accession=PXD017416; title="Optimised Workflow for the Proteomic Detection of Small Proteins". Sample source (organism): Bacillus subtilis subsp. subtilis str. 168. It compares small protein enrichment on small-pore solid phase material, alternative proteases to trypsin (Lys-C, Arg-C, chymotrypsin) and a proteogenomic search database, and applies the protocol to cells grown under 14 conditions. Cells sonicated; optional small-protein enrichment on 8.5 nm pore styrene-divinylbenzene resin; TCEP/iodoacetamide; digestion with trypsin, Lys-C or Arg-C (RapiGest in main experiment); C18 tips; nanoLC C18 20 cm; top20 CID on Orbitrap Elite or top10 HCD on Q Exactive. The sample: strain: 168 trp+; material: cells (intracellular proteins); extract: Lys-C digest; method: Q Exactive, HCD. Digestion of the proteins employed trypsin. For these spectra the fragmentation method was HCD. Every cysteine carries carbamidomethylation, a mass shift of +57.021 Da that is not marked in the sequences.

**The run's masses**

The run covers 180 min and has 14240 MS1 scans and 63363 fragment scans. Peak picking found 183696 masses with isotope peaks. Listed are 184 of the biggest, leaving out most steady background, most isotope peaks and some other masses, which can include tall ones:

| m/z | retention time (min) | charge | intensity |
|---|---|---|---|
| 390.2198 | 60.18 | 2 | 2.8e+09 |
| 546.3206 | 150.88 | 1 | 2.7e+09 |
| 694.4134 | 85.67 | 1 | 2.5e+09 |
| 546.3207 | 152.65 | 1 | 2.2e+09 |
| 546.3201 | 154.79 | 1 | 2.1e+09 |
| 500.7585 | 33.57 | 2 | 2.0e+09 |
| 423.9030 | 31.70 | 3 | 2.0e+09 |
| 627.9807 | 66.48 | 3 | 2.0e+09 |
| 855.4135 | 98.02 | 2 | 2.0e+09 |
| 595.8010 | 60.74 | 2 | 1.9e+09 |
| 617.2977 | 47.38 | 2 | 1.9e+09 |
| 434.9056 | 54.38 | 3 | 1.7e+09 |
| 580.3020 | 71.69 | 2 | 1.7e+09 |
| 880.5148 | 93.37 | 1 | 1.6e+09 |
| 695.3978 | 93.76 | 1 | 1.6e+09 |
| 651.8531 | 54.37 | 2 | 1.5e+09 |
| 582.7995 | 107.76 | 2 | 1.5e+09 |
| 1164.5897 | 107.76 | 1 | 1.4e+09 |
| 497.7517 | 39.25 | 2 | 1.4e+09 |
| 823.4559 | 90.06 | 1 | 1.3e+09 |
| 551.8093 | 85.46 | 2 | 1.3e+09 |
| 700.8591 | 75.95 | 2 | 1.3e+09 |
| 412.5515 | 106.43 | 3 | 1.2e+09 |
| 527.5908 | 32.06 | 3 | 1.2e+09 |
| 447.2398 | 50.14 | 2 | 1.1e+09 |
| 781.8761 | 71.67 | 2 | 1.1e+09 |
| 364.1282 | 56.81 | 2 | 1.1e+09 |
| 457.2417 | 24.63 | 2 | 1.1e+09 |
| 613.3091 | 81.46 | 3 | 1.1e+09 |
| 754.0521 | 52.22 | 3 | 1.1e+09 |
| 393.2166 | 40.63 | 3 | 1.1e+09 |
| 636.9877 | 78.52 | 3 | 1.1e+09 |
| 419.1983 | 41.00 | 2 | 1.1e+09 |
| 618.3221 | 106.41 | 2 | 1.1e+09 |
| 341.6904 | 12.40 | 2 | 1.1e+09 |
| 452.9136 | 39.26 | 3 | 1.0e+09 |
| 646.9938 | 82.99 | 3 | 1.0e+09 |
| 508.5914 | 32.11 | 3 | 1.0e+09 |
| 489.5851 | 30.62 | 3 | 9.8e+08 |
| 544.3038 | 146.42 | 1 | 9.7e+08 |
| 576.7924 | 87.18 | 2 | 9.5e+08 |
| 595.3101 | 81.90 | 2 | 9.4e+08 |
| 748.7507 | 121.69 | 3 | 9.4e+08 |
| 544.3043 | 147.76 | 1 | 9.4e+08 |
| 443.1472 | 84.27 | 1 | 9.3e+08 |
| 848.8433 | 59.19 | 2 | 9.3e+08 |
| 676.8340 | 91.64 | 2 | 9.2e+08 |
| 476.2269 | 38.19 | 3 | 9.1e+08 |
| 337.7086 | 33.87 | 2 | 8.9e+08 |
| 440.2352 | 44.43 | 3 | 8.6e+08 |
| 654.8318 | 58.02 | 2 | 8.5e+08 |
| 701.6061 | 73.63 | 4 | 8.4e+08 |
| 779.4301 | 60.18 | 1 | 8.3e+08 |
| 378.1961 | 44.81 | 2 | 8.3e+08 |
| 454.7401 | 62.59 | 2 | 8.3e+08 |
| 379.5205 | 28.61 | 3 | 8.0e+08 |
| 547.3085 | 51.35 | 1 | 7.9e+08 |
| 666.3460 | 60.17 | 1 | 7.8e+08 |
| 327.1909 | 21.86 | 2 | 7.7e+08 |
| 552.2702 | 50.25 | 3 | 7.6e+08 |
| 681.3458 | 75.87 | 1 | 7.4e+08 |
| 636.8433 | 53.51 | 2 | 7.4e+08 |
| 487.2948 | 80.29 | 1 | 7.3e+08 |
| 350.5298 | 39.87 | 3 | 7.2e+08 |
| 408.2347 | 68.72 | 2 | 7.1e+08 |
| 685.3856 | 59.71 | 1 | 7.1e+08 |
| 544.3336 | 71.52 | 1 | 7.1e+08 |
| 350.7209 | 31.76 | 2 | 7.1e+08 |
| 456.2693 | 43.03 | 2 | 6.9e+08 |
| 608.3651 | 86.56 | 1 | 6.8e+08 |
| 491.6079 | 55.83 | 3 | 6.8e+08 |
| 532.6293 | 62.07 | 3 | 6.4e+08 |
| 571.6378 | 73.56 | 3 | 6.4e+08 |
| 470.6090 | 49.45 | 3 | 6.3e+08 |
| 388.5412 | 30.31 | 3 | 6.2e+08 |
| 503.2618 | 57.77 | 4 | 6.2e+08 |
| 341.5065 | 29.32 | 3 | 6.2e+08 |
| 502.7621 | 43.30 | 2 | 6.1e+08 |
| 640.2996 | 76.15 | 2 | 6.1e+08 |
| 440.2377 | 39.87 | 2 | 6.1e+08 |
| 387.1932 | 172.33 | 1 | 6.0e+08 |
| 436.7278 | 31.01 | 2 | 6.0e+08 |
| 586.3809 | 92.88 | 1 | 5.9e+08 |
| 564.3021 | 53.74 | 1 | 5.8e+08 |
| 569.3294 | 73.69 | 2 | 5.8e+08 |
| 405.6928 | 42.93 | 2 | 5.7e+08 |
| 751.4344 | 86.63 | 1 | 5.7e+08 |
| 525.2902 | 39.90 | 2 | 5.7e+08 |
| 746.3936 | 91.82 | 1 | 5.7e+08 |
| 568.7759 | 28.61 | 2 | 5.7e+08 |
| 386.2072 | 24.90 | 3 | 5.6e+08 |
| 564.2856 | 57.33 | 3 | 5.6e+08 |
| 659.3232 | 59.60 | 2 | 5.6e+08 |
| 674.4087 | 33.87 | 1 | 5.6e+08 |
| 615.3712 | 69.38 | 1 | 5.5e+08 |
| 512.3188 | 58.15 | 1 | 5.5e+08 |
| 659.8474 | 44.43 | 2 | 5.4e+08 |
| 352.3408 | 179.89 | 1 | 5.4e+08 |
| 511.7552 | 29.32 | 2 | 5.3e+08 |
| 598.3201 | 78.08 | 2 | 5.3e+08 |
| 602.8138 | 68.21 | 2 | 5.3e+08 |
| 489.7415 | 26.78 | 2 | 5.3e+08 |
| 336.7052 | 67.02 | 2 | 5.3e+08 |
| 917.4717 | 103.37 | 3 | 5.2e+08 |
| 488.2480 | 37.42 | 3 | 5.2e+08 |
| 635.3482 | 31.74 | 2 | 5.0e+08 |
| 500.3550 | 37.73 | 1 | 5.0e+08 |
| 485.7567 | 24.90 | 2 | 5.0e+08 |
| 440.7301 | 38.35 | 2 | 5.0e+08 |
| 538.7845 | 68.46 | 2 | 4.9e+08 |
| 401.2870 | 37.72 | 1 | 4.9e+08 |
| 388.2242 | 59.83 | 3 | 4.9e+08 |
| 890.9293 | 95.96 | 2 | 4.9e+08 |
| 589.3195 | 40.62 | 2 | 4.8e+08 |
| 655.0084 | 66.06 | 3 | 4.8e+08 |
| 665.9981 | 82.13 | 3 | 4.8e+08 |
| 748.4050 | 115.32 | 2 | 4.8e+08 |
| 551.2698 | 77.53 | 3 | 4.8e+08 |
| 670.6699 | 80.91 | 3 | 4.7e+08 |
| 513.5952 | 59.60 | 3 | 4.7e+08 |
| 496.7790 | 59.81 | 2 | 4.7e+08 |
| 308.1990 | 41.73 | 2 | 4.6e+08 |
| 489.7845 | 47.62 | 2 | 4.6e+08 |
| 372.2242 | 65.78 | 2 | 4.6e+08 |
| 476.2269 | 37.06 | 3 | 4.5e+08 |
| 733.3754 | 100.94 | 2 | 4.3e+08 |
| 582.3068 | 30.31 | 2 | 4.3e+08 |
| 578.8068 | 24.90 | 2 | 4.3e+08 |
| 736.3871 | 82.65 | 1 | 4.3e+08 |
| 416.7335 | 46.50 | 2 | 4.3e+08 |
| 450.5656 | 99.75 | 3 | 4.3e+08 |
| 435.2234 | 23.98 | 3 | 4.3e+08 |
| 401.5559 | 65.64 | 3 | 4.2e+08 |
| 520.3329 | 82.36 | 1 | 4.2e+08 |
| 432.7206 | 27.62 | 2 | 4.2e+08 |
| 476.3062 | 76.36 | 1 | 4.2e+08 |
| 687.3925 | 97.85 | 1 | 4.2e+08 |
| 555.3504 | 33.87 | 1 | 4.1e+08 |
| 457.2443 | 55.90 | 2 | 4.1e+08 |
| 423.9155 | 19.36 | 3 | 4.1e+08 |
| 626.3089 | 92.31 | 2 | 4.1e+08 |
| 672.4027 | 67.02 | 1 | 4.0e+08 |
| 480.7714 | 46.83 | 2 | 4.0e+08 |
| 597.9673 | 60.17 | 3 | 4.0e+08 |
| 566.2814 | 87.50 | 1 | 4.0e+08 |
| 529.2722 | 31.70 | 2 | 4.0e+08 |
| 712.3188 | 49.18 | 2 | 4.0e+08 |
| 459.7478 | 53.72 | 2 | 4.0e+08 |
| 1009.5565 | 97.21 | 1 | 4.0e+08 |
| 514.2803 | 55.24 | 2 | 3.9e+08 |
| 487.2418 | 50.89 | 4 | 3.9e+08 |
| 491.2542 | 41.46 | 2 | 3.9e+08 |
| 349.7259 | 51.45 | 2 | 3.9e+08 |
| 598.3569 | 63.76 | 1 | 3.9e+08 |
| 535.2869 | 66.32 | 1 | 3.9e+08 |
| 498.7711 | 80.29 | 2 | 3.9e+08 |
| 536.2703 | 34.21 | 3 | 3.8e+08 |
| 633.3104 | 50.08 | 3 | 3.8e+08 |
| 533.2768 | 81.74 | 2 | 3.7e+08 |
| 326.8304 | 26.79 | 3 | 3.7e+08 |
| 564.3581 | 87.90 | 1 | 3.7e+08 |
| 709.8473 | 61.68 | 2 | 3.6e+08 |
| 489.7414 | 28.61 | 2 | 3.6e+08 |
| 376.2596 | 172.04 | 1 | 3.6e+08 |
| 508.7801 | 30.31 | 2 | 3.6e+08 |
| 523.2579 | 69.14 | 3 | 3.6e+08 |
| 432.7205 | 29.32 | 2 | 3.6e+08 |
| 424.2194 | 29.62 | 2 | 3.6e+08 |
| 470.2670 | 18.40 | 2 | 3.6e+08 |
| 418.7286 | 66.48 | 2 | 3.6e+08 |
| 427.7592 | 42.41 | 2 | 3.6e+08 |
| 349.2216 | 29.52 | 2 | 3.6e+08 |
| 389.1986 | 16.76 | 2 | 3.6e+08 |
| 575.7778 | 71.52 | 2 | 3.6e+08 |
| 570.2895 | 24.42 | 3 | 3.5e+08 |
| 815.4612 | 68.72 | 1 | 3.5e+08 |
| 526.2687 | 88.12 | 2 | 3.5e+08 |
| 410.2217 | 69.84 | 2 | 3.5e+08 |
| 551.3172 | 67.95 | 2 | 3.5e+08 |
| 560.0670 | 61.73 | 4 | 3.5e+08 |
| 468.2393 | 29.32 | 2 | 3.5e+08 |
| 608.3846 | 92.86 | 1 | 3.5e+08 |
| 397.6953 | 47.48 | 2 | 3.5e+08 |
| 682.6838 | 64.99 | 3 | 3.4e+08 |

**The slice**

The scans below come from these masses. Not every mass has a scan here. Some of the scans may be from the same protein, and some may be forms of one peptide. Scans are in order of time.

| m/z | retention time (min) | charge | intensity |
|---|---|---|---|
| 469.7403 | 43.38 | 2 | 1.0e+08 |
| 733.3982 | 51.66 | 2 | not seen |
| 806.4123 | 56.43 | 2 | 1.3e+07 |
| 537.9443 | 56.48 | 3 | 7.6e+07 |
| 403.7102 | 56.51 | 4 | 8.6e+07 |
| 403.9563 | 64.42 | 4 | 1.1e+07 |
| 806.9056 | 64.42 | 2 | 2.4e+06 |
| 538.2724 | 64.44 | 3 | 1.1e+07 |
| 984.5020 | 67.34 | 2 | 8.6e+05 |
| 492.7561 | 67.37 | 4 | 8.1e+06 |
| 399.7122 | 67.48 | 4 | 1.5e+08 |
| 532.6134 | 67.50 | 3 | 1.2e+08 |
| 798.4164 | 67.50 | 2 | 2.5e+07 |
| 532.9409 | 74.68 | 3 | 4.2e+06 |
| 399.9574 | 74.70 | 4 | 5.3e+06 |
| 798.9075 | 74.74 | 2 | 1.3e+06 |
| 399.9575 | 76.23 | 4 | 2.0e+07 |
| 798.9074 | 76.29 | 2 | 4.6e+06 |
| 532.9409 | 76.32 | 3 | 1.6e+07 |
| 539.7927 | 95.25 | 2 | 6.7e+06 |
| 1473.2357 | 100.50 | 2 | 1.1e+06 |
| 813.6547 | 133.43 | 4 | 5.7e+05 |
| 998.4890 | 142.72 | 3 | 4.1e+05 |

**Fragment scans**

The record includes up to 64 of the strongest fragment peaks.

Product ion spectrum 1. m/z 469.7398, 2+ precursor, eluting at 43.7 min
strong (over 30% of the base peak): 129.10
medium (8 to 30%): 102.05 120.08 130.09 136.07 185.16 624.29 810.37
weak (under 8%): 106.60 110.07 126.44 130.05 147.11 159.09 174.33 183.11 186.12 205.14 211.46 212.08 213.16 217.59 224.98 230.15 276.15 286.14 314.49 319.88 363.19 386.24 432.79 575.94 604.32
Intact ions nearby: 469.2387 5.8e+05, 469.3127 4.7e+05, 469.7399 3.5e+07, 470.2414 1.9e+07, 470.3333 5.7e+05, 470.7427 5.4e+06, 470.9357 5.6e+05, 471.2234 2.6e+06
Fragment assignments: {"y1 +K": 147.11, "y2 +E": 276.15, "y3 +S": 363.19, "y5 +FN": 624.29, "y6 +W": 810.37, "y1-H2O": 129.10, "y1-NH3": 130.09, "E immonium": 102.05, "F immonium": 120.08, "W immonium": 159.09}
Call: KWFNSEK, probability 99%
Source protein: Cold shock protein CspB (cspB, P32081)

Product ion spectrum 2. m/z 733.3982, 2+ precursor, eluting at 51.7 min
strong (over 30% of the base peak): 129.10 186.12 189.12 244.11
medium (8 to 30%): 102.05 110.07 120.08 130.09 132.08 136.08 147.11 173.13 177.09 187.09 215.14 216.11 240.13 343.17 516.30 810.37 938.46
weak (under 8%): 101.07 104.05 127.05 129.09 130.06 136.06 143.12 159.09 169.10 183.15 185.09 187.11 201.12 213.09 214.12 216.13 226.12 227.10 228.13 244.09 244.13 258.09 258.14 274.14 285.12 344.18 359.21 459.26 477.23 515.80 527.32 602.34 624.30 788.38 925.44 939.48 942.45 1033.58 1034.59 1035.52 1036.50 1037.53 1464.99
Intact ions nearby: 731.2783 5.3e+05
Fragment assignments: {"y1 +K": 147.11, "y4 +NSE": 477.23, "y5 +F": 624.30, "y6 +W": 810.37, "y7 +K": 938.46, "y8 +V": 1037.53, "b5": 527.32, "y1-H2O": 129.10, "y1-NH3": 130.09, "y2-H2O": 258.14, "a2": 215.14, "E immonium": 102.05, "F immonium": 120.08, "W immonium": 159.09}
Call: LEGKVKWFNSEK with an M+1 precursor, probability 95%
Source protein: Cold shock protein CspB (cspB, P32081)

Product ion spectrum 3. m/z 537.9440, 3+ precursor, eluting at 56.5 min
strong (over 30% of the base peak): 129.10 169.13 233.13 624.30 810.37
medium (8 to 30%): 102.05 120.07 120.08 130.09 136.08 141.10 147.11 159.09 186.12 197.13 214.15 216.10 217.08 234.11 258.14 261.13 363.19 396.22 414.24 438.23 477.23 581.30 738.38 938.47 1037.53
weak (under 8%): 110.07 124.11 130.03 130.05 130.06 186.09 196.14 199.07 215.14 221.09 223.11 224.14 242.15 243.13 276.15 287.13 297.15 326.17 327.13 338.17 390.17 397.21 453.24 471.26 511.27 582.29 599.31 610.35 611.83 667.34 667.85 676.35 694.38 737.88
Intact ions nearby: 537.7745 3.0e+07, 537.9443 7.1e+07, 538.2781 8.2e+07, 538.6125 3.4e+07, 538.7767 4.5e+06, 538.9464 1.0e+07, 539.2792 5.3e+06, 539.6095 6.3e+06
Relative to scan 1, this peptide measures about 673.35 Da heavier. Shared peaks include that scan's y1, y2, y3, y5 and y6.
Fragment assignments: {"y1 +K": 147.11, "y2 +E": 276.15, "y3 +S": 363.19, "y4 +N": 477.23, "y5 +F": 624.30, "y6 +W": 810.37, "y7 +K": 938.47, "y10++ +GKV": 611.83, "y11++ +E": 676.35, "b2 +M(+15.99)L": 261.13, "b3 +E": 390.17, "y1-H2O": 129.10, "y1-NH3": 130.09, "y2-H2O": 258.14, "y11-H2O++": 667.34, "b2-CH4SO": 197.13, "b3-CH4SO": 326.17, "b6-CH4SO": 610.35, "a2": 233.13, "E immonium": 102.05, "F immonium": 120.08, "W immonium": 159.09, "y11-H2O++ isotope": 667.85}
Call: M(+15.99)LEGKVKWFNSEK, probability 99%
Source protein: Cold shock protein CspB (cspB, P32081)

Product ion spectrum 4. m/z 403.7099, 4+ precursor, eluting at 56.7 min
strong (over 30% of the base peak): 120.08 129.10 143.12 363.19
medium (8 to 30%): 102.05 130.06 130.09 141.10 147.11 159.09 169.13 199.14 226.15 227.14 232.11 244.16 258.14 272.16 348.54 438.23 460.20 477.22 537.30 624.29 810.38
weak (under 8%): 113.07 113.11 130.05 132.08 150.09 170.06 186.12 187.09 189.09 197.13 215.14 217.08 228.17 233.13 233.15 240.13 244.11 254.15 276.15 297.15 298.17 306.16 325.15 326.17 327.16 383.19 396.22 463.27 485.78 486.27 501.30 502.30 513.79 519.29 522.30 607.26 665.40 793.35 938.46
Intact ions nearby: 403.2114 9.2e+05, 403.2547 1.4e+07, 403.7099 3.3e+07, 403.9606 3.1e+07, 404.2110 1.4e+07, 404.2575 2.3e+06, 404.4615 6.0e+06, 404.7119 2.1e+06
Same neutral mass as scan 3, in a different charge state and at about the same time. The peaks in common include scan 3's y1, y2, y3, y4, y5 and y6.
Fragment assignments: {"y1 +K": 147.11, "y2 +E": 276.15, "y3 +S": 363.19, "y4 +N": 477.22, "y5 +F": 624.29, "y6 +W": 810.38, "y1-H2O": 129.10, "y1-NH3": 130.09, "y2-H2O": 258.14, "y4-NH3": 460.20, "y5-NH3": 607.26, "y6-NH3": 793.35, "b2-CH4SO": 197.13, "b3-CH4SO": 326.17, "b4-CH4SO": 383.19, "a2": 233.13, "E immonium": 102.05, "F immonium": 120.08, "W immonium": 159.09}
Call: M(+15.99)LEGKVKWFNSEK, probability 99%
Source protein: Cold shock protein CspB (cspB, P32081)

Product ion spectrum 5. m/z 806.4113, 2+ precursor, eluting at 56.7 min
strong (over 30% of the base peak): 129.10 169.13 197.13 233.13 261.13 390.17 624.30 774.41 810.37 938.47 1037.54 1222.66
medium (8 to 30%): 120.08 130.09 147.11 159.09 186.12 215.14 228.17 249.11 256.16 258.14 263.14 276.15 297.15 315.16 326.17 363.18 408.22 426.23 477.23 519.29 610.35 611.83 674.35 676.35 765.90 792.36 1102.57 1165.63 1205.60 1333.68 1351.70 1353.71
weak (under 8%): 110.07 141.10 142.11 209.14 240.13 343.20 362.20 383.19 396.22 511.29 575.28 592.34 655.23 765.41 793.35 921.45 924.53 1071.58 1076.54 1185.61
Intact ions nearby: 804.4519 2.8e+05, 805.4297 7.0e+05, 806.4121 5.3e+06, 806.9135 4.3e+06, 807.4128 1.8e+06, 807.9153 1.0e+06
The same neutral mass as scan 3, in a different charge state and at about the same time. The peaks in common include scan 3's y2, y3, y4, y5, y6, y7, y10++ and y11++.
Fragment assignments: {"y1 +K": 147.11, "y2 +E": 276.15, "y3 +S": 363.18, "y4 +N": 477.23, "y5 +F": 624.30, "y6 +W": 810.37, "y7 +K": 938.47, "y8 +V": 1037.54, "y9 +K": 1165.63, "y10 +G": 1222.66, "y10++": 611.83, "y11 +E": 1351.70, "y11++": 676.35, "b2 +M(+15.99)L": 261.13, "b3 +E": 390.17, "b5 +GK": 575.28, "b6 +V": 674.35, "y1-H2O": 129.10, "y1-NH3": 130.09, "y2-H2O": 258.14, "y6-H2O": 792.36, "y6-NH3": 793.35, "y7-NH3": 921.45, "y11-H2O": 1333.68, "b2-CH4SO": 197.13, "b3-CH4SO": 326.17, "b4-CH4SO": 383.19, "b5-CH4SO": 511.29, "b6-CH4SO": 610.35, "b8-CH4SO": 924.53, "a2": 233.13, "precursor-CH4SO++": 774.41, "int. GK": 186.12, "int. KV": 228.17, "int. EGK-H2O": 297.15, "int. EGK": 315.16, "F immonium": 120.08, "W immonium": 159.09}
Call: M(+15.99)LEGKVKWFNSEK, probability 99%
Source protein: Cold shock protein CspB (cspB, P32081)

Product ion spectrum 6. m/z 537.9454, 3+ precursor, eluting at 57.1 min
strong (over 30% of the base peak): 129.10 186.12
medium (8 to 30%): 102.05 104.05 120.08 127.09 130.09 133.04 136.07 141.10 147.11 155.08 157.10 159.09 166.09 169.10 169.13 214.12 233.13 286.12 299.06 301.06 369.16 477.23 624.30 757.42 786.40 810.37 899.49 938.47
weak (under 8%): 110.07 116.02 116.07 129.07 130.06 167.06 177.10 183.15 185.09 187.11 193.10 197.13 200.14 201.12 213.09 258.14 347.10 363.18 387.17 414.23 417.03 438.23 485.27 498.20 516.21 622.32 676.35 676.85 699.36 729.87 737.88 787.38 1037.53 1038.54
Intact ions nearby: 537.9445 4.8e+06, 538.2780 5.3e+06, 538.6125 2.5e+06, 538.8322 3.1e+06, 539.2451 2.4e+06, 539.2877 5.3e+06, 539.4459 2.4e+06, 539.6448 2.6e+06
Same neutral mass as scan 4, at another charge and at about the same time. Shared peaks include that scan's y1, y3, y4, y5 and y6.
Fragment assignments: {"y1 +K": 147.11, "y3 +SE": 363.18, "y4 +N": 477.23, "y5 +F": 624.30, "y6 +W": 810.37, "y7 +K": 938.47, "y8 +V": 1037.53, "y11++ +EGK": 676.35, "y1-H2O": 129.10, "y1-NH3": 130.09, "y2-H2O": 258.14, "y2-NH3++": 130.06, "b2-CH4SO": 197.13, "a2": 233.13, "int. EGKV": 414.23, "E immonium": 102.05, "M immonium": 104.05, "F immonium": 120.08, "W immonium": 159.09, "y11++ isotope": 676.85, "y8 isotope": 1038.54}
Call: M(+15.99)LEGKVKWFNSEK, probability 99%
Source protein: Cold shock protein CspB (cspB, P32081)

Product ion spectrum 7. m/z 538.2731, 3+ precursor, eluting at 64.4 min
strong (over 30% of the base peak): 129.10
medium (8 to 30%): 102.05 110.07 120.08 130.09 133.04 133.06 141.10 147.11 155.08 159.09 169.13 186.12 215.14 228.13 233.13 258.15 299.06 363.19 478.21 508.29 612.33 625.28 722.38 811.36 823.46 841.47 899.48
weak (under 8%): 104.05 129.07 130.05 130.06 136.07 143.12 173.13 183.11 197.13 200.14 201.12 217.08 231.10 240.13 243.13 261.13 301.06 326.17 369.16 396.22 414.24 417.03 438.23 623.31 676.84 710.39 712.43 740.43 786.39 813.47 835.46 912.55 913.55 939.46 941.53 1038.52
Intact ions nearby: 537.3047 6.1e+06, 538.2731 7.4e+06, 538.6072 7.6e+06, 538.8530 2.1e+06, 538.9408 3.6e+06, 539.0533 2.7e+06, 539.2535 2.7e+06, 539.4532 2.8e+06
Against scan 6, this peptide measures about 0.98 Da heavier. Recurring here: that scan's y1 and y3. Moved by the same mass: that scan's y4 to 478.21, y5 to 625.28, y6 to 811.36, y7 to 939.46, y8 to 1038.52.
Fragment assignments: {"y1 +K": 147.11, "y3 +SE": 363.19, "y4 +N(+0.98)": 478.21, "y5 +F": 625.28, "y6 +W": 811.36, "y7 +K": 939.46, "y8 +V": 1038.52, "y10++ +GK": 612.33, "y11++ +E": 676.84, "b2 +M(+15.99)L": 261.13, "y1-H2O": 129.10, "y1-NH3": 130.09, "y2-H2O": 258.15, "y4-NH3++": 231.10, "b2-CH4SO": 197.13, "b3-CH4SO": 326.17, "a2": 233.13, "int. EGKV": 414.24, "E immonium": 102.05, "M immonium": 104.05, "F immonium": 120.08, "W immonium": 159.09}
Call: M(+15.99)LEGKVKWFN(+0.98)SEK, probability 99%
Source protein: Cold shock protein CspB (cspB, P32081)

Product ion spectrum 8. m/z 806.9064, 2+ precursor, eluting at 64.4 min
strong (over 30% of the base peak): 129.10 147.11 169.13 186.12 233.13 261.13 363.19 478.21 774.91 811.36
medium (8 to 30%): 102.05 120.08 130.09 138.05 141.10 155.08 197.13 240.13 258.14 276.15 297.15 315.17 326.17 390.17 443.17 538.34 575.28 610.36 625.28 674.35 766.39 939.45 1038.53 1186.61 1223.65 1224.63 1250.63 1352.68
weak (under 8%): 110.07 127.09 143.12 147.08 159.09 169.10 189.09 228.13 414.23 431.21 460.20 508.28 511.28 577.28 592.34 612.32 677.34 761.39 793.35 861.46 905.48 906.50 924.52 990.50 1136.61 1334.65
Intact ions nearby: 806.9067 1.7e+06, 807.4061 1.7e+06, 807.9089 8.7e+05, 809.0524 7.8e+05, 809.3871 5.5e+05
The same neutral mass as scan 7, in a different charge state and at about the same time. Shared peaks include scan 7's y1, y3, y4, y5, y6, y7, y8 and y10++.
Fragment assignments: {"y1 +K": 147.11, "y2 +E": 276.15, "y3 +S": 363.19, "y4 +N(+0.98)": 478.21, "y5 +F": 625.28, "y6 +W": 811.36, "y7 +K": 939.45, "y8 +V": 1038.53, "y10 +GK": 1223.65, "y10++": 612.32, "y11 +E": 1352.68, "b2 +M(+15.99)L": 261.13, "b3 +E": 390.17, "b5 +GK": 575.28, "b6 +V": 674.35, "y1-H2O": 129.10, "y1-NH3": 130.09, "y2-H2O": 258.14, "y4-H2O": 460.20, "y6-H2O": 793.35, "b2-CH4SO": 197.13, "b3-CH4SO": 326.17, "b5-CH4SO": 511.28, "b6-CH4SO": 610.36, "b8-CH4SO": 924.52, "b10-CH4SO": 1186.61, "a2": 233.13, "int. GK": 186.12, "int. EGK-H2O": 297.15, "int. EGK": 315.17, "int. EGKV": 414.23, "int. KWFN(+0.98)": 577.28, "E immonium": 102.05, "F immonium": 120.08, "W immonium": 159.09}
Call: M(+15.99)LEGKVKWFN(+0.98)SEK, probability 99%
Source protein: Cold shock protein CspB (cspB, P32081)

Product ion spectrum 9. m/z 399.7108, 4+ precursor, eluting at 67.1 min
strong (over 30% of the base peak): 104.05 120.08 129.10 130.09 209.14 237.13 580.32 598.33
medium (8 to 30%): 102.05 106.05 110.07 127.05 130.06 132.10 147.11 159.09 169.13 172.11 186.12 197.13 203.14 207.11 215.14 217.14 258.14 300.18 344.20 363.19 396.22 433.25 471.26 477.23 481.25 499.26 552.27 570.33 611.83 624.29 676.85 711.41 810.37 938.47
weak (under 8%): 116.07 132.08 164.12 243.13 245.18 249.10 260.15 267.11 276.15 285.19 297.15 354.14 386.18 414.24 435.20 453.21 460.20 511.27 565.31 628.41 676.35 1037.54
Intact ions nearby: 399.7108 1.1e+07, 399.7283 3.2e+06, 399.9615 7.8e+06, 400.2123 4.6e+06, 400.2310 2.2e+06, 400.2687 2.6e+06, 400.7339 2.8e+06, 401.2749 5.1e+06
Relative to scan 5, this peptide measures about 15.99 Da lighter. The peaks in common include scan 5's y3, y4, y5, y6, y7, y8, y10++ and y11++.
Fragment assignments: {"y1 +K": 147.11, "y2 +E": 276.15, "y3 +S": 363.19, "y4 +N": 477.23, "y5 +F": 624.29, "y6 +W": 810.37, "y7 +K": 938.47, "y8 +V": 1037.54, "y10++ +GK": 611.83, "y11++ +E": 676.35, "y1-H2O": 129.10, "y1-NH3": 130.09, "y2-H2O": 258.14, "y4-NH3": 460.20, "a2": 217.14, "int. GKV": 285.19, "int. EGKV": 414.24, "E immonium": 102.05, "M immonium": 104.05, "F immonium": 120.08, "W immonium": 159.09, "y11++ isotope": 676.85}
Call: MLEGKVKWFNSEK, probability 99%
Source protein: Cold shock protein CspB (cspB, P32081)

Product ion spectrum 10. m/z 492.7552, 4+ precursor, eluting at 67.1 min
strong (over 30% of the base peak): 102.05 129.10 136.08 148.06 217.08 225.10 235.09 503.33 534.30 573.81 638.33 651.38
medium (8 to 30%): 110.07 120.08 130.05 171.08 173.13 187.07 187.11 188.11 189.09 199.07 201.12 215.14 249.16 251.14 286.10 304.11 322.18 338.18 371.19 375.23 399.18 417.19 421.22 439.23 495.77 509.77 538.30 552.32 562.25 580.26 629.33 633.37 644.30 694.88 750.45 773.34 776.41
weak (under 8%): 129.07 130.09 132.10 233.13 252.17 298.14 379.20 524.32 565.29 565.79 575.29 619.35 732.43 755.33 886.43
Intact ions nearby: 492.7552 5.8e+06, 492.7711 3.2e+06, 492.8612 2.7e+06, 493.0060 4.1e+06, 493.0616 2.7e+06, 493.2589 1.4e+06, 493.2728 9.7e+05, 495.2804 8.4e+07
Fragment assignments: {"y4": 503.33, "y4++": 252.17, "y8++": 495.77, "y10++ +GV": 573.81, "y11++ +E": 638.33, "y12++ +I": 694.88, "y13++ +Y": 776.41, "b2 +TD": 217.08, "b3 +S": 304.11, "b4 +L": 417.19, "b5 +Y": 580.26, "y1-H2O": 129.10, "y1-NH3": 130.09, "y11-H2O++": 629.33, "b2-H2O": 199.07, "b3-H2O": 286.10, "b4-H2O": 399.18, "b5-H2O": 562.25, "a2": 189.09, "E immonium": 102.05, "Y immonium": 136.08}
Call: TDSLYIEGVSERDVRTK, probability 99%
Source protein: DNA-directed RNA polymerase subunit epsilon (rpoY, O31718)

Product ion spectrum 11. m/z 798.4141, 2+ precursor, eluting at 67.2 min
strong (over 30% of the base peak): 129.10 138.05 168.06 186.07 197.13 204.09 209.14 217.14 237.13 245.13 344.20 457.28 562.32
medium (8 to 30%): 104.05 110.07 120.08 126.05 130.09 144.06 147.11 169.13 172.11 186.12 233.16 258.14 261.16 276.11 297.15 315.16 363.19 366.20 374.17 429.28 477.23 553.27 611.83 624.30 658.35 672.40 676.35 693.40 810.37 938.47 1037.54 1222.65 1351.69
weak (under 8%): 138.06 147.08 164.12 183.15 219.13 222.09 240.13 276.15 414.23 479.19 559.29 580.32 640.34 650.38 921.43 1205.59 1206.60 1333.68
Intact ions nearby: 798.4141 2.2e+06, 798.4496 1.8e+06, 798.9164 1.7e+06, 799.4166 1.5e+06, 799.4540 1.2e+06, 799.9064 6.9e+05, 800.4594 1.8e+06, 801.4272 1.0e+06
The same neutral mass as scan 9, in a different charge state and at about the same time. The peaks in common include scan 9's y3, y4, y5, y6, y7, y8, y10++ and y11++.
Fragment assignments: {"y1 +K": 147.11, "y2 +E": 276.15, "y3 +S": 363.19, "y4 +N": 477.23, "y5 +F": 624.30, "y6 +W": 810.37, "y7 +K": 938.47, "y8 +V": 1037.54, "y10 +GK": 1222.65, "y10++": 611.83, "y11 +E": 1351.69, "y11++": 676.35, "b2 +ML": 245.13, "b3 +E": 374.17, "b5 +GK": 559.29, "b6 +V": 658.35, "y1-H2O": 129.10, "y1-NH3": 130.09, "y2-H2O": 258.14, "y7-NH3": 921.43, "y11-H2O": 1333.68, "b6-H2O": 640.34, "a2": 217.14, "int. EGK-H2O": 297.15, "int. EGK": 315.16, "int. EGKV": 414.23, "M immonium": 104.05, "F immonium": 120.08}
Call: MLEGKVKWFNSEK, probability 99%
Source protein: Cold shock protein CspB (cspB, P32081)

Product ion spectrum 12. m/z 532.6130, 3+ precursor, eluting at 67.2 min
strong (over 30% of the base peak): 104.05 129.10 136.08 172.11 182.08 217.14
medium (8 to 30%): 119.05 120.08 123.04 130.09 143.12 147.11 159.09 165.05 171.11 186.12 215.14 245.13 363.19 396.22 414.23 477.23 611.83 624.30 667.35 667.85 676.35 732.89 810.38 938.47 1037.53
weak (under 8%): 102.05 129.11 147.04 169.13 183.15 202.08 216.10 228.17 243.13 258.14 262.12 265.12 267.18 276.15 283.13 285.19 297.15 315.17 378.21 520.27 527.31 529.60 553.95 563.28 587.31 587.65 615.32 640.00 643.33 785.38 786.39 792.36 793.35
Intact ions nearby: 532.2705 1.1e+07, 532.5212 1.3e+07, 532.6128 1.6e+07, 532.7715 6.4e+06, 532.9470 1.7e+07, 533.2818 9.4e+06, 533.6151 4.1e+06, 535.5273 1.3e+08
Same neutral mass as scan 9, at another charge and at about the same time. Shared peaks include scan 9's y3, y4, y5, y6, y7, y8, y10++ and y11++.
Fragment assignments: {"y1 +K": 147.11, "y2 +E": 276.15, "y3 +S": 363.19, "y4 +N": 477.23, "y5 +F": 624.30, "y6 +W": 810.38, "y7 +K": 938.47, "y8 +V": 1037.53, "y10++ +GK": 611.83, "y11++ +E": 676.35, "y12++ +L": 732.89, "b2 +ML": 245.13, "y1-H2O": 129.10, "y1-NH3": 130.09, "y2-H2O": 258.14, "y6-H2O": 792.36, "y6-NH3": 793.35, "y11-H2O++": 667.35, "y11-NH3++": 667.85, "a2": 217.14, "int. GK": 186.12, "int. NS": 202.08, "int. LE-CO": 215.14, "int. KV": 228.17, "int. LE": 243.13, "int. FN": 262.12, "int. GKV": 285.19, "int. EGK-H2O": 297.15, "int. EGK": 315.17, "int. EGKV": 414.23, "E immonium": 102.05, "M immonium": 104.05, "F immonium": 120.08, "W immonium": 159.09}
Call: MLEGKVKWFNSEK, probability 99%
Source protein: Cold shock protein CspB (cspB, P32081)

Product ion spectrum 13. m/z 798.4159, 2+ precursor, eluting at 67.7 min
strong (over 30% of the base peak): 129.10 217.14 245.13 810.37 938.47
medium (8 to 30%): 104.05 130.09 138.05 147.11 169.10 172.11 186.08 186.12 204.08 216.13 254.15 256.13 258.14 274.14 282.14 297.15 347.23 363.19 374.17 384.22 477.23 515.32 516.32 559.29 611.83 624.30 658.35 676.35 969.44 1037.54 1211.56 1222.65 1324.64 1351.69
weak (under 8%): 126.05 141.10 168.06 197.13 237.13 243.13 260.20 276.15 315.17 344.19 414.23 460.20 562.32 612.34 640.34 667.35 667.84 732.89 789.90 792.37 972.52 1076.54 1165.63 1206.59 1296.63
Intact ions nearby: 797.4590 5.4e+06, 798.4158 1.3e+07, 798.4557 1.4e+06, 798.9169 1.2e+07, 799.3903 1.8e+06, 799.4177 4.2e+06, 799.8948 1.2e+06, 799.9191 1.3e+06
The same neutral mass as scan 12, in a different charge state and at about the same time. The peaks in common include that scan's y4, y5, y6, y7, y8, y10++, y11++ and y12++.
Fragment assignments: {"y1 +K": 147.11, "y2 +E": 276.15, "y3 +S": 363.19, "y4 +N": 477.23, "y5 +F": 624.30, "y6 +W": 810.37, "y7 +K": 938.47, "y8 +V": 1037.54, "y9 +K": 1165.63, "y10 +G": 1222.65, "y10++": 611.83, "y11 +E": 1351.69, "y11++": 676.35, "y12++ +L": 732.89, "b2 +ML": 245.13, "b3 +E": 374.17, "b5 +GK": 559.29, "b6 +V": 658.35, "y1-H2O": 129.10, "y1-NH3": 130.09, "y2-H2O": 258.14, "y4-NH3": 460.20, "y6-H2O": 792.37, "y11-H2O++": 667.35, "y11-NH3++": 667.84, "b6-H2O": 640.34, "a2": 217.14, "precursor-NH3++": 789.90, "int. GK": 186.12, "int. LE": 243.13, "int. EGK-H2O": 297.15, "int. EGK": 315.17, "int. EGKV": 414.23, "M immonium": 104.05}
Call: MLEGKVKWFNSEK, probability 99%
Source protein: Cold shock protein CspB (cspB, P32081)

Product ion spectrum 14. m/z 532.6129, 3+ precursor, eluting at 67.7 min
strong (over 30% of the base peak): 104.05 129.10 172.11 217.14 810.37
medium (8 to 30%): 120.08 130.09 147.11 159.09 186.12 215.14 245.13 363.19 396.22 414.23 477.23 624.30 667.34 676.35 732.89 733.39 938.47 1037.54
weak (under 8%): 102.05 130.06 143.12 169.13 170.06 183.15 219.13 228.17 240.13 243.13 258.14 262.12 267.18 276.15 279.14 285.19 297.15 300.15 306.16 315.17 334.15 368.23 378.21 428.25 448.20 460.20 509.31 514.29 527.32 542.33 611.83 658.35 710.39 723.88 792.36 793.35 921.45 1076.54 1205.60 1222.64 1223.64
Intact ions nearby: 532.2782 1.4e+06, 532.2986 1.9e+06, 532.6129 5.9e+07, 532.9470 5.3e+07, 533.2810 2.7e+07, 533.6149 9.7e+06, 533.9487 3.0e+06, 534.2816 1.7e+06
The same precursor as scan 12. Shared peaks include that scan's y4, y5, y6, y7, y8, y10++, y11++ and y12++.
Fragment assignments: {"y1 +K": 147.11, "y2 +E": 276.15, "y3 +S": 363.19, "y4 +N": 477.23, "y5 +F": 624.30, "y6 +W": 810.37, "y7 +K": 938.47, "y8 +V": 1037.54, "y10 +GK": 1222.64, "y10++": 611.83, "y11++ +E": 676.35, "y12++ +L": 732.89, "b2 +ML": 245.13, "y1-H2O": 129.10, "y1-NH3": 130.09, "y2-H2O": 258.14, "y4-NH3": 460.20, "y6-H2O": 792.36, "y6-NH3": 793.35, "y7-NH3": 921.45, "y11-H2O++": 667.34, "y12-H2O++": 723.88, "a2": 217.14, "int. GK": 186.12, "int. LE-CO": 215.14, "int. KV": 228.17, "int. LE": 243.13, "int. FN": 262.12, "int. GKV": 285.19, "int. EGK-H2O": 297.15, "int. LEG": 300.15, "int. WF-CO": 306.16, "int. EGK": 315.17, "int. WF": 334.15, "int. EGKV": 414.23, "int. LEGK": 428.25, "int. WFN": 448.20, "E immonium": 102.05, "M immonium": 104.05, "F immonium": 120.08, "W immonium": 159.09, "y12++ isotope": 733.39}
Call: MLEGKVKWFNSEK, probability 99%
Source protein: Cold shock protein CspB (cspB, P32081)

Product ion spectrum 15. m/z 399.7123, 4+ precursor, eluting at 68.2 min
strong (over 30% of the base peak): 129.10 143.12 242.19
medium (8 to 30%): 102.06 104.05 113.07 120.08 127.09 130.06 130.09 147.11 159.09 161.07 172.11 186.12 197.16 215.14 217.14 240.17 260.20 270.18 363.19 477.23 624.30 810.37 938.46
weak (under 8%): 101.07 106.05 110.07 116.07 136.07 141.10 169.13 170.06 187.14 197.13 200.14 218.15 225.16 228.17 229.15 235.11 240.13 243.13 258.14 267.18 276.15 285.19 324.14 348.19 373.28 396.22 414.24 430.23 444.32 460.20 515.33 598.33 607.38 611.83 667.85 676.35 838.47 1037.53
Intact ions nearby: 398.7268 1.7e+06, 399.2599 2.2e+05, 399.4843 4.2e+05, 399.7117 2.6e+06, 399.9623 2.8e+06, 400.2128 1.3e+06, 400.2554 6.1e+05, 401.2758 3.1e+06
The same neutral mass as scan 13, in a different charge state and at about the same time. The peaks in common include scan 13's y3, y4, y5, y6, y7, y8, y10++ and y11++.
Fragment assignments: {"y1 +K": 147.11, "y2 +E": 276.15, "y3 +S": 363.19, "y4 +N": 477.23, "y5 +F": 624.30, "y6 +W": 810.37, "y7 +K": 938.46, "y8 +V": 1037.53, "y10++ +GK": 611.83, "y11++ +E": 676.35, "y1-H2O": 129.10, "y1-NH3": 130.09, "y2-H2O": 258.14, "y4-NH3": 460.20, "a2": 217.14, "int. GKV": 285.19, "int. EGKV": 414.24, "E immonium": 102.06, "M immonium": 104.05, "F immonium": 120.08, "W immonium": 159.09}
Call: MLEGKVKWFNSEK, probability 99%
Source protein: Cold shock protein CspB (cspB, P32081)

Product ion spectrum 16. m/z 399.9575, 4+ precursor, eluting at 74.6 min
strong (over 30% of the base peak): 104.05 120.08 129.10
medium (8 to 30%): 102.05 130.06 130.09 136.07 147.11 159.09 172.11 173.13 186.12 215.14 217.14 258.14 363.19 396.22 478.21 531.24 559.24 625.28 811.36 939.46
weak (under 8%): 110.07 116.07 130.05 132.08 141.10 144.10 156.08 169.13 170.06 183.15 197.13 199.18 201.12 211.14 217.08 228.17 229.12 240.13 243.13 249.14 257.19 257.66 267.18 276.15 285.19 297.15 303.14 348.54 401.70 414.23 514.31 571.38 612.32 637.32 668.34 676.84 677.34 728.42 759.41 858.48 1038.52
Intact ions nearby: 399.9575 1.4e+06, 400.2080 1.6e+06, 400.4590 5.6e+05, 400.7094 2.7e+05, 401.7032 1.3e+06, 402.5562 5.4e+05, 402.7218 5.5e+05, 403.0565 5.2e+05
Compared with scan 15, this peptide measures about 0.98 Da heavier. Recurring here: that scan's y1, y2 and y3. Shifted by that mass: scan 15's y4 to 478.21, y5 to 625.28, y6 to 811.36, y7 to 939.46, y8 to 1038.52.
Fragment assignments: {"y1 +K": 147.11, "y2 +E": 276.15, "y3 +S": 363.19, "y4 +N(+0.98)": 478.21, "y5 +F": 625.28, "y6 +W": 811.36, "y7 +K": 939.46, "y8 +V": 1038.52, "y10++ +GK": 612.32, "y11++ +E": 676.84, "y1-H2O": 129.10, "y1-NH3": 130.09, "y2-H2O": 258.14, "a2": 217.14, "int. GKV": 285.19, "int. EGKV": 414.23, "E immonium": 102.05, "M immonium": 104.05, "F immonium": 120.08, "W immonium": 159.09, "y11++ isotope": 677.34}
Call: MLEGKVKWFN(+0.98)SEK, probability 99%
Source protein: Cold shock protein CspB (cspB, P32081)

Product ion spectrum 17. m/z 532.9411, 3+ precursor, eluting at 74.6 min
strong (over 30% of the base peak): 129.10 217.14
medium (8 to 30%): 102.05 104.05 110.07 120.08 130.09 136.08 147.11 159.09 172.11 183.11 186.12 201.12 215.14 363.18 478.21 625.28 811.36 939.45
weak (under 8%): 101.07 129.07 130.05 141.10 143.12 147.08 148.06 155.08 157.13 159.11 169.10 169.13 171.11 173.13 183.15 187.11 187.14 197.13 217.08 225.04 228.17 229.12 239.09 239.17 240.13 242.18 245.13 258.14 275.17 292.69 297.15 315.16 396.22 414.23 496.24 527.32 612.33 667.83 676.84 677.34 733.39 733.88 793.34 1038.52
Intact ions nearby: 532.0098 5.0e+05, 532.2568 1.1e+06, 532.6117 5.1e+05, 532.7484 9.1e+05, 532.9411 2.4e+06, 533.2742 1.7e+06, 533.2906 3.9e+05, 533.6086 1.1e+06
Same neutral mass as scan 16, at another charge and at about the same time. Recurring here: scan 16's y3, y4, y5, y6, y7, y8, y10++ and y11++.
Fragment assignments: {"y1 +K": 147.11, "y3 +SE": 363.18, "y4 +N(+0.98)": 478.21, "y5 +F": 625.28, "y6 +W": 811.36, "y7 +K": 939.45, "y8 +V": 1038.52, "y10++ +GK": 612.33, "y11++ +E": 676.84, "y12++ +L": 733.39, "b2 +ML": 245.13, "y1-H2O": 129.10, "y1-NH3": 130.09, "y2-H2O": 258.14, "y6-H2O": 793.34, "y11-H2O++": 667.83, "a2": 217.14, "int. EGK-H2O": 297.15, "int. EGK": 315.16, "int. EGKV": 414.23, "E immonium": 102.05, "M immonium": 104.05, "F immonium": 120.08, "W immonium": 159.09, "y11++ isotope": 677.34}
Call: MLEGKVKWFN(+0.98)SEK, probability 99%
Source protein: Cold shock protein CspB (cspB, P32081)

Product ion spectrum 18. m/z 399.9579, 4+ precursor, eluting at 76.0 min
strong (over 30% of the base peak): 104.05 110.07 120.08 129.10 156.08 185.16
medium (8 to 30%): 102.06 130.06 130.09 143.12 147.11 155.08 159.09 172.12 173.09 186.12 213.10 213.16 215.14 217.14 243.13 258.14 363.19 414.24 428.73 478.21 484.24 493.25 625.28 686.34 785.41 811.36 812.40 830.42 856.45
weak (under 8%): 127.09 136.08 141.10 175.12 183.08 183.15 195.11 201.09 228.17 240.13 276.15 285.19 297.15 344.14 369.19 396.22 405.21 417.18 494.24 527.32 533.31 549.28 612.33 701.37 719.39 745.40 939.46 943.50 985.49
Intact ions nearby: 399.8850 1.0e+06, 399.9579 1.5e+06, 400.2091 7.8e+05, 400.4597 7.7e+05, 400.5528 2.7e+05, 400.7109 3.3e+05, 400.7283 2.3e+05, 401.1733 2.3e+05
The same neutral mass as scan 17, in a different charge state. Shared peaks include that scan's y1, y3, y4, y5, y6, y7 and y10++.
Fragment assignments: {"y1 +K": 147.11, "y2 +E": 276.15, "y3 +S": 363.19, "y4 +N(+0.98)": 478.21, "y5 +F": 625.28, "y6 +W": 811.36, "y7 +K": 939.46, "y10++ +GKV": 612.33, "b12+++": 484.24, "y1-H2O": 129.10, "y1-NH3": 130.09, "y2-H2O": 258.14, "y3-H2O++": 173.09, "a2": 217.14, "int. GKV": 285.19, "E immonium": 102.06, "M immonium": 104.05, "F immonium": 120.08, "W immonium": 159.09}
Call: MLEGKVKWFN(+0.98)SEK, probability 99%
Source protein: Cold shock protein CspB (cspB, P32081)

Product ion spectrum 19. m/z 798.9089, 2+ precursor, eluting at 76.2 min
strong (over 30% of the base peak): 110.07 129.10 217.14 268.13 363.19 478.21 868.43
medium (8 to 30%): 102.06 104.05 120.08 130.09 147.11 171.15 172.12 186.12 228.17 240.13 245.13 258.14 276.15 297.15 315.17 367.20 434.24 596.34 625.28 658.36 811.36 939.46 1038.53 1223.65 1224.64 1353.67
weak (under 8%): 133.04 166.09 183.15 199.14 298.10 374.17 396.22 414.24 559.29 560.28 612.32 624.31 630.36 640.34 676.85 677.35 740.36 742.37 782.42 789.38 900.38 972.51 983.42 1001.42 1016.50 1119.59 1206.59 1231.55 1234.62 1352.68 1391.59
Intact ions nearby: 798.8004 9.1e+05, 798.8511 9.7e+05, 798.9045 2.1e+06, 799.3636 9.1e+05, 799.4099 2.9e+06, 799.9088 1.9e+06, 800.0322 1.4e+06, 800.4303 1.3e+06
The same neutral mass as scan 18, at another charge and at about the same time. Recurring here: scan 18's y1, y2, y3, y4, y5, y6, y7 and y10++.
Fragment assignments: {"y1 +K": 147.11, "y2 +E": 276.15, "y3 +S": 363.19, "y4 +N(+0.98)": 478.21, "y5 +F": 625.28, "y6 +W": 811.36, "y7 +K": 939.46, "y8 +V": 1038.53, "y10 +GK": 1223.65, "y10++": 612.32, "y11 +E": 1352.68, "y11++": 676.85, "b2 +ML": 245.13, "b3 +E": 374.17, "b5 +GK": 559.29, "b6 +V": 658.36, "b9 +KWF": 1119.59, "b10 +N(+0.98)": 1234.62, "y1-H2O": 129.10, "y1-NH3": 130.09, "y2-H2O": 258.14, "b6-H2O": 640.34, "a2": 217.14, "a6": 630.36, "int. GK": 186.12, "int. KV": 228.17, "int. EGK-H2O": 297.15, "int. EGK": 315.17, "E immonium": 102.06, "M immonium": 104.05, "F immonium": 120.08, "y11++ isotope": 677.35}
Call: MLEGKVKWFN(+0.98)SEK, probability 99%
Source protein: Cold shock protein CspB (cspB, P32081)

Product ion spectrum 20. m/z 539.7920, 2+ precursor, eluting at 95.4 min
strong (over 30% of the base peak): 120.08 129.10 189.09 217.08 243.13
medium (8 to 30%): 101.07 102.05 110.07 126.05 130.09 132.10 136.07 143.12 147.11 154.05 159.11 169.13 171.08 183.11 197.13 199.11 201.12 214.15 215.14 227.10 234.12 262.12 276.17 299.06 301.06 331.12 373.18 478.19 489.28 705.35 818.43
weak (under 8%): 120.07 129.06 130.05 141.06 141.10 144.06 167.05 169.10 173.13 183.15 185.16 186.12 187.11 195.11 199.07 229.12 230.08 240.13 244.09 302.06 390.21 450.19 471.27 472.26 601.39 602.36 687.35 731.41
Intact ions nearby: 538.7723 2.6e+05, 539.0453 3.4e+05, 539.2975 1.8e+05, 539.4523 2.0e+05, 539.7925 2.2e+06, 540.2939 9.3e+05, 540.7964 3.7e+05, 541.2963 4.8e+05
Fragment assignments: {"y1 +L": 132.10, "y5": 601.39, "b2 +SE": 217.08, "b3 +N": 331.12, "b4 +F": 478.19, "b6 +KV": 705.35, "b7 +L": 818.43, "y2-H2O": 243.13, "b2-H2O": 199.07, "b6-H2O": 687.35, "a2": 189.09, "a4": 450.19, "int. NFK": 390.21, "int. NFKV": 489.28, "E immonium": 102.05, "F immonium": 120.08}
Call: SENFKVLEL, probability 99%
Source protein: DNA-directed RNA polymerase subunit epsilon (rpoY, O31718)

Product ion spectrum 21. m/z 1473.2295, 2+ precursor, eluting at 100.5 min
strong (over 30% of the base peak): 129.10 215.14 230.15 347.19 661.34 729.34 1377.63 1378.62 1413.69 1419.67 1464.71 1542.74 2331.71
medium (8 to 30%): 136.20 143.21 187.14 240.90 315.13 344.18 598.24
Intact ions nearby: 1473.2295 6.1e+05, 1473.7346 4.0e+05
Fragment assignments: {"y3 +KEA": 347.19, "y6 +NVT": 661.34, "y14": 1413.69, "y15 +E": 1542.74, "b2 +TL": 215.14, "b3 +E": 344.18, "b7": 729.34, "a2": 187.14, "precursor-NH3++": 1464.71, "int. EGQ": 315.13}
Call: TLEEGQAVSFEIVEGN(+0.98)RGPQAANVTKEA, probability 60%; else TLEEGQAVSFEIVEGNRGPQ(+0.98)AANVTKEA, probability 20%; else TLEEGQAVSFEIVEGNRGPQAAN(+0.98)VTKEA, probability 5%; else something else, probability 15%
Source protein: Cold shock protein CspB (cspB, P32081)

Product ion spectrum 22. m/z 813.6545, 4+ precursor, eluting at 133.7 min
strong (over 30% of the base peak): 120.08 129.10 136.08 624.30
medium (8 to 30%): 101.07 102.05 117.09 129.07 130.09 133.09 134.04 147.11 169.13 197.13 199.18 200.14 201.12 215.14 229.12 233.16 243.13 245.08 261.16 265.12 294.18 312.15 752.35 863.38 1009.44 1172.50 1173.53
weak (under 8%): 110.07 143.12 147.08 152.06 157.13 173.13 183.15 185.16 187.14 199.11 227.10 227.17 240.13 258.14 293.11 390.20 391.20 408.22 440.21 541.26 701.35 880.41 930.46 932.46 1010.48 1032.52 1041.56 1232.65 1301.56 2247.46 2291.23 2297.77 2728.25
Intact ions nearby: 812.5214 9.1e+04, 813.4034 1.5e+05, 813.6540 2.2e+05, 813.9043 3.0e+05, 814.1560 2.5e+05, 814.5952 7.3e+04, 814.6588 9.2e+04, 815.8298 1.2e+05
Fragment assignments: {"y1 +K": 147.11, "y2 +F": 294.18, "y3 +N": 408.22, "y5 +SE": 624.30, "y6 +Q": 752.35, "y7 +Q": 880.41, "y8 +E": 1009.44, "y10 +EY": 1301.56, "b2 +EK": 258.14, "y1-H2O": 129.10, "y1-NH3": 130.09, "y7-NH3": 863.38, "b2-H2O": 240.13, "a1": 102.05, "int. GA": 129.07, "int. PV-CO": 169.13, "int. IT-CO": 187.14, "int. PV": 197.13, "int. TP": 199.11, "int. IT": 215.14, "int. FI-CO": 233.16, "int. IE": 243.13, "int. FI": 261.16, "int. EY-CO": 265.12, "int. EY": 293.11, "int. PVD": 312.15, "int. IEF": 390.20, "int. PVDGA": 440.21, "Q immonium": 101.07, "F immonium": 120.08, "Y immonium": 136.08}
Call: EKKFNIEFITPVDGAFLEYEQQSENFK with an M+1 precursor, probability 90%
Source protein: DNA-directed RNA polymerase subunit epsilon (rpoY, O31718)

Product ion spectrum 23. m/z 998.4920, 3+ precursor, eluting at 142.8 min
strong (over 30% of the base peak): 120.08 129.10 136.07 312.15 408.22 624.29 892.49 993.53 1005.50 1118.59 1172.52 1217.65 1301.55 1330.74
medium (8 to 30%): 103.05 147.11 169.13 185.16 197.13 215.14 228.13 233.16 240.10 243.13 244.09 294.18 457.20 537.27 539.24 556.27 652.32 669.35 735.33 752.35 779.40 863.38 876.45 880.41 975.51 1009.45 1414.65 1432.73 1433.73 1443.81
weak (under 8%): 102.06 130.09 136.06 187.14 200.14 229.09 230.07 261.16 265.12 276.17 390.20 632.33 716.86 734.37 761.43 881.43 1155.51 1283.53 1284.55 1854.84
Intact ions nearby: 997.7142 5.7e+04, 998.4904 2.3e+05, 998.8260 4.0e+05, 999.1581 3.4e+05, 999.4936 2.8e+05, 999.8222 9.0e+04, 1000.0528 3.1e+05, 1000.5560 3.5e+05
Fragment assignments: {"y1 +K": 147.11, "y2 +F": 294.18, "y3 +N": 408.22, "y4 +E": 537.27, "y5 +S": 624.29, "y6 +Q": 752.35, "y7 +Q": 880.41, "y8 +E": 1009.45, "y9 +Y": 1172.52, "y10 +E": 1301.55, "y11 +L": 1414.65, "b2 +KF": 276.17, "b5 +NIE": 632.33, "b6 +F": 779.40, "b6++": 390.20, "b7 +I": 892.49, "b8 +T": 993.53, "b13": 1432.73, "b13++": 716.86, "y1-H2O": 129.10, "y1-NH3": 130.09, "y6-NH3": 735.33, "y7-NH3": 863.38, "y9-NH3": 1155.51, "y10-H2O": 1283.53, "y10-NH3": 1284.55, "b8-H2O": 975.51, "int. PV-CO": 169.13, "int. IT-CO": 187.14, "int. PV": 197.13, "int. NI-CO": 200.14, "int. IT": 215.14, "int. NI": 228.13, "int. FI-CO": 233.16, "int. IE": 243.13, "int. EN": 244.09, "int. FI": 261.16, "int. PVD": 312.15, "E immonium": 102.06, "F immonium": 120.08, "Y immonium": 136.07}
Call: KFNIEFITPVDGAFLEYEQQSENFK, probability 99%
Source protein: DNA-directed RNA polymerase subunit epsilon (rpoY, O31718)

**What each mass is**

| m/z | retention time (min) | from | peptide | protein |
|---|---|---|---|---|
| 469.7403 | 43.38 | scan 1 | KWFNSEK | cspB |
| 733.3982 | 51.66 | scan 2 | LEGKVKWFNSEK with an M+1 precursor | cspB |
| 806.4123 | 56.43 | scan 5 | M(+15.99)LEGKVKWFNSEK | cspB |
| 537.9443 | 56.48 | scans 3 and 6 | M(+15.99)LEGKVKWFNSEK | cspB |
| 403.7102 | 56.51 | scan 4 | M(+15.99)LEGKVKWFNSEK | cspB |
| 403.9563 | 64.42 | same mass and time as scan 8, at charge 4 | M(+15.99)LEGKVKWFN(+0.98)SEK | cspB |
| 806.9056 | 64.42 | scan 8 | M(+15.99)LEGKVKWFN(+0.98)SEK | cspB |
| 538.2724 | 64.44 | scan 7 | M(+15.99)LEGKVKWFN(+0.98)SEK | cspB |
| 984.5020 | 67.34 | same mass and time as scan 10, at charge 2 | TDSLYIEGVSERDVRTK | rpoY |
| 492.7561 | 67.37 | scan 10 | TDSLYIEGVSERDVRTK | rpoY |
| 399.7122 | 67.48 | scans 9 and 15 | MLEGKVKWFNSEK | cspB |
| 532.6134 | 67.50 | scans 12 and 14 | MLEGKVKWFNSEK | cspB |
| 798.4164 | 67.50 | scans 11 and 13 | MLEGKVKWFNSEK | cspB |
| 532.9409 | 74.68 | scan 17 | MLEGKVKWFN(+0.98)SEK | cspB |
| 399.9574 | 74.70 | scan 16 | MLEGKVKWFN(+0.98)SEK | cspB |
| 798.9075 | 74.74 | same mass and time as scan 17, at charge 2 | MLEGKVKWFN(+0.98)SEK | cspB |
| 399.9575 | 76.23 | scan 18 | MLEGKVKWFN(+0.98)SEK | cspB |
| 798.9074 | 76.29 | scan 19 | MLEGKVKWFN(+0.98)SEK | cspB |
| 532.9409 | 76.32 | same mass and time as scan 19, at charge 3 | MLEGKVKWFN(+0.98)SEK | cspB |
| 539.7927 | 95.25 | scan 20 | SENFKVLEL | rpoY |
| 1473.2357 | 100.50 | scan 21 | TLEEGQAVSFEIVEGN(+0.98)RGPQAANVTKEA (uncertain) | cspB |
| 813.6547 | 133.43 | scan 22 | EKKFNIEFITPVDGAFLEYEQQSENFK with an M+1 precursor | rpoY |
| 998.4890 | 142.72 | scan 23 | KFNIEFITPVDGAFLEYEQQSENFK | rpoY |

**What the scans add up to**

- Scans 1, 2, 3, 4, 5, 6, 7, 8, 9, 11, 12, 13, 14, 15, 16, 17, 18, 19 and 21: 4 peptides of Cold shock protein CspB (cspB, P32081). These scans cover residues 1-13 and 40-67 of its 67 residues.
- Scans 10, 20, 22 and 23: 4 peptides of DNA-directed RNA polymerase subunit epsilon (rpoY, O31718). These scans cover residues 20-36 and 39-69 of its 69 residues.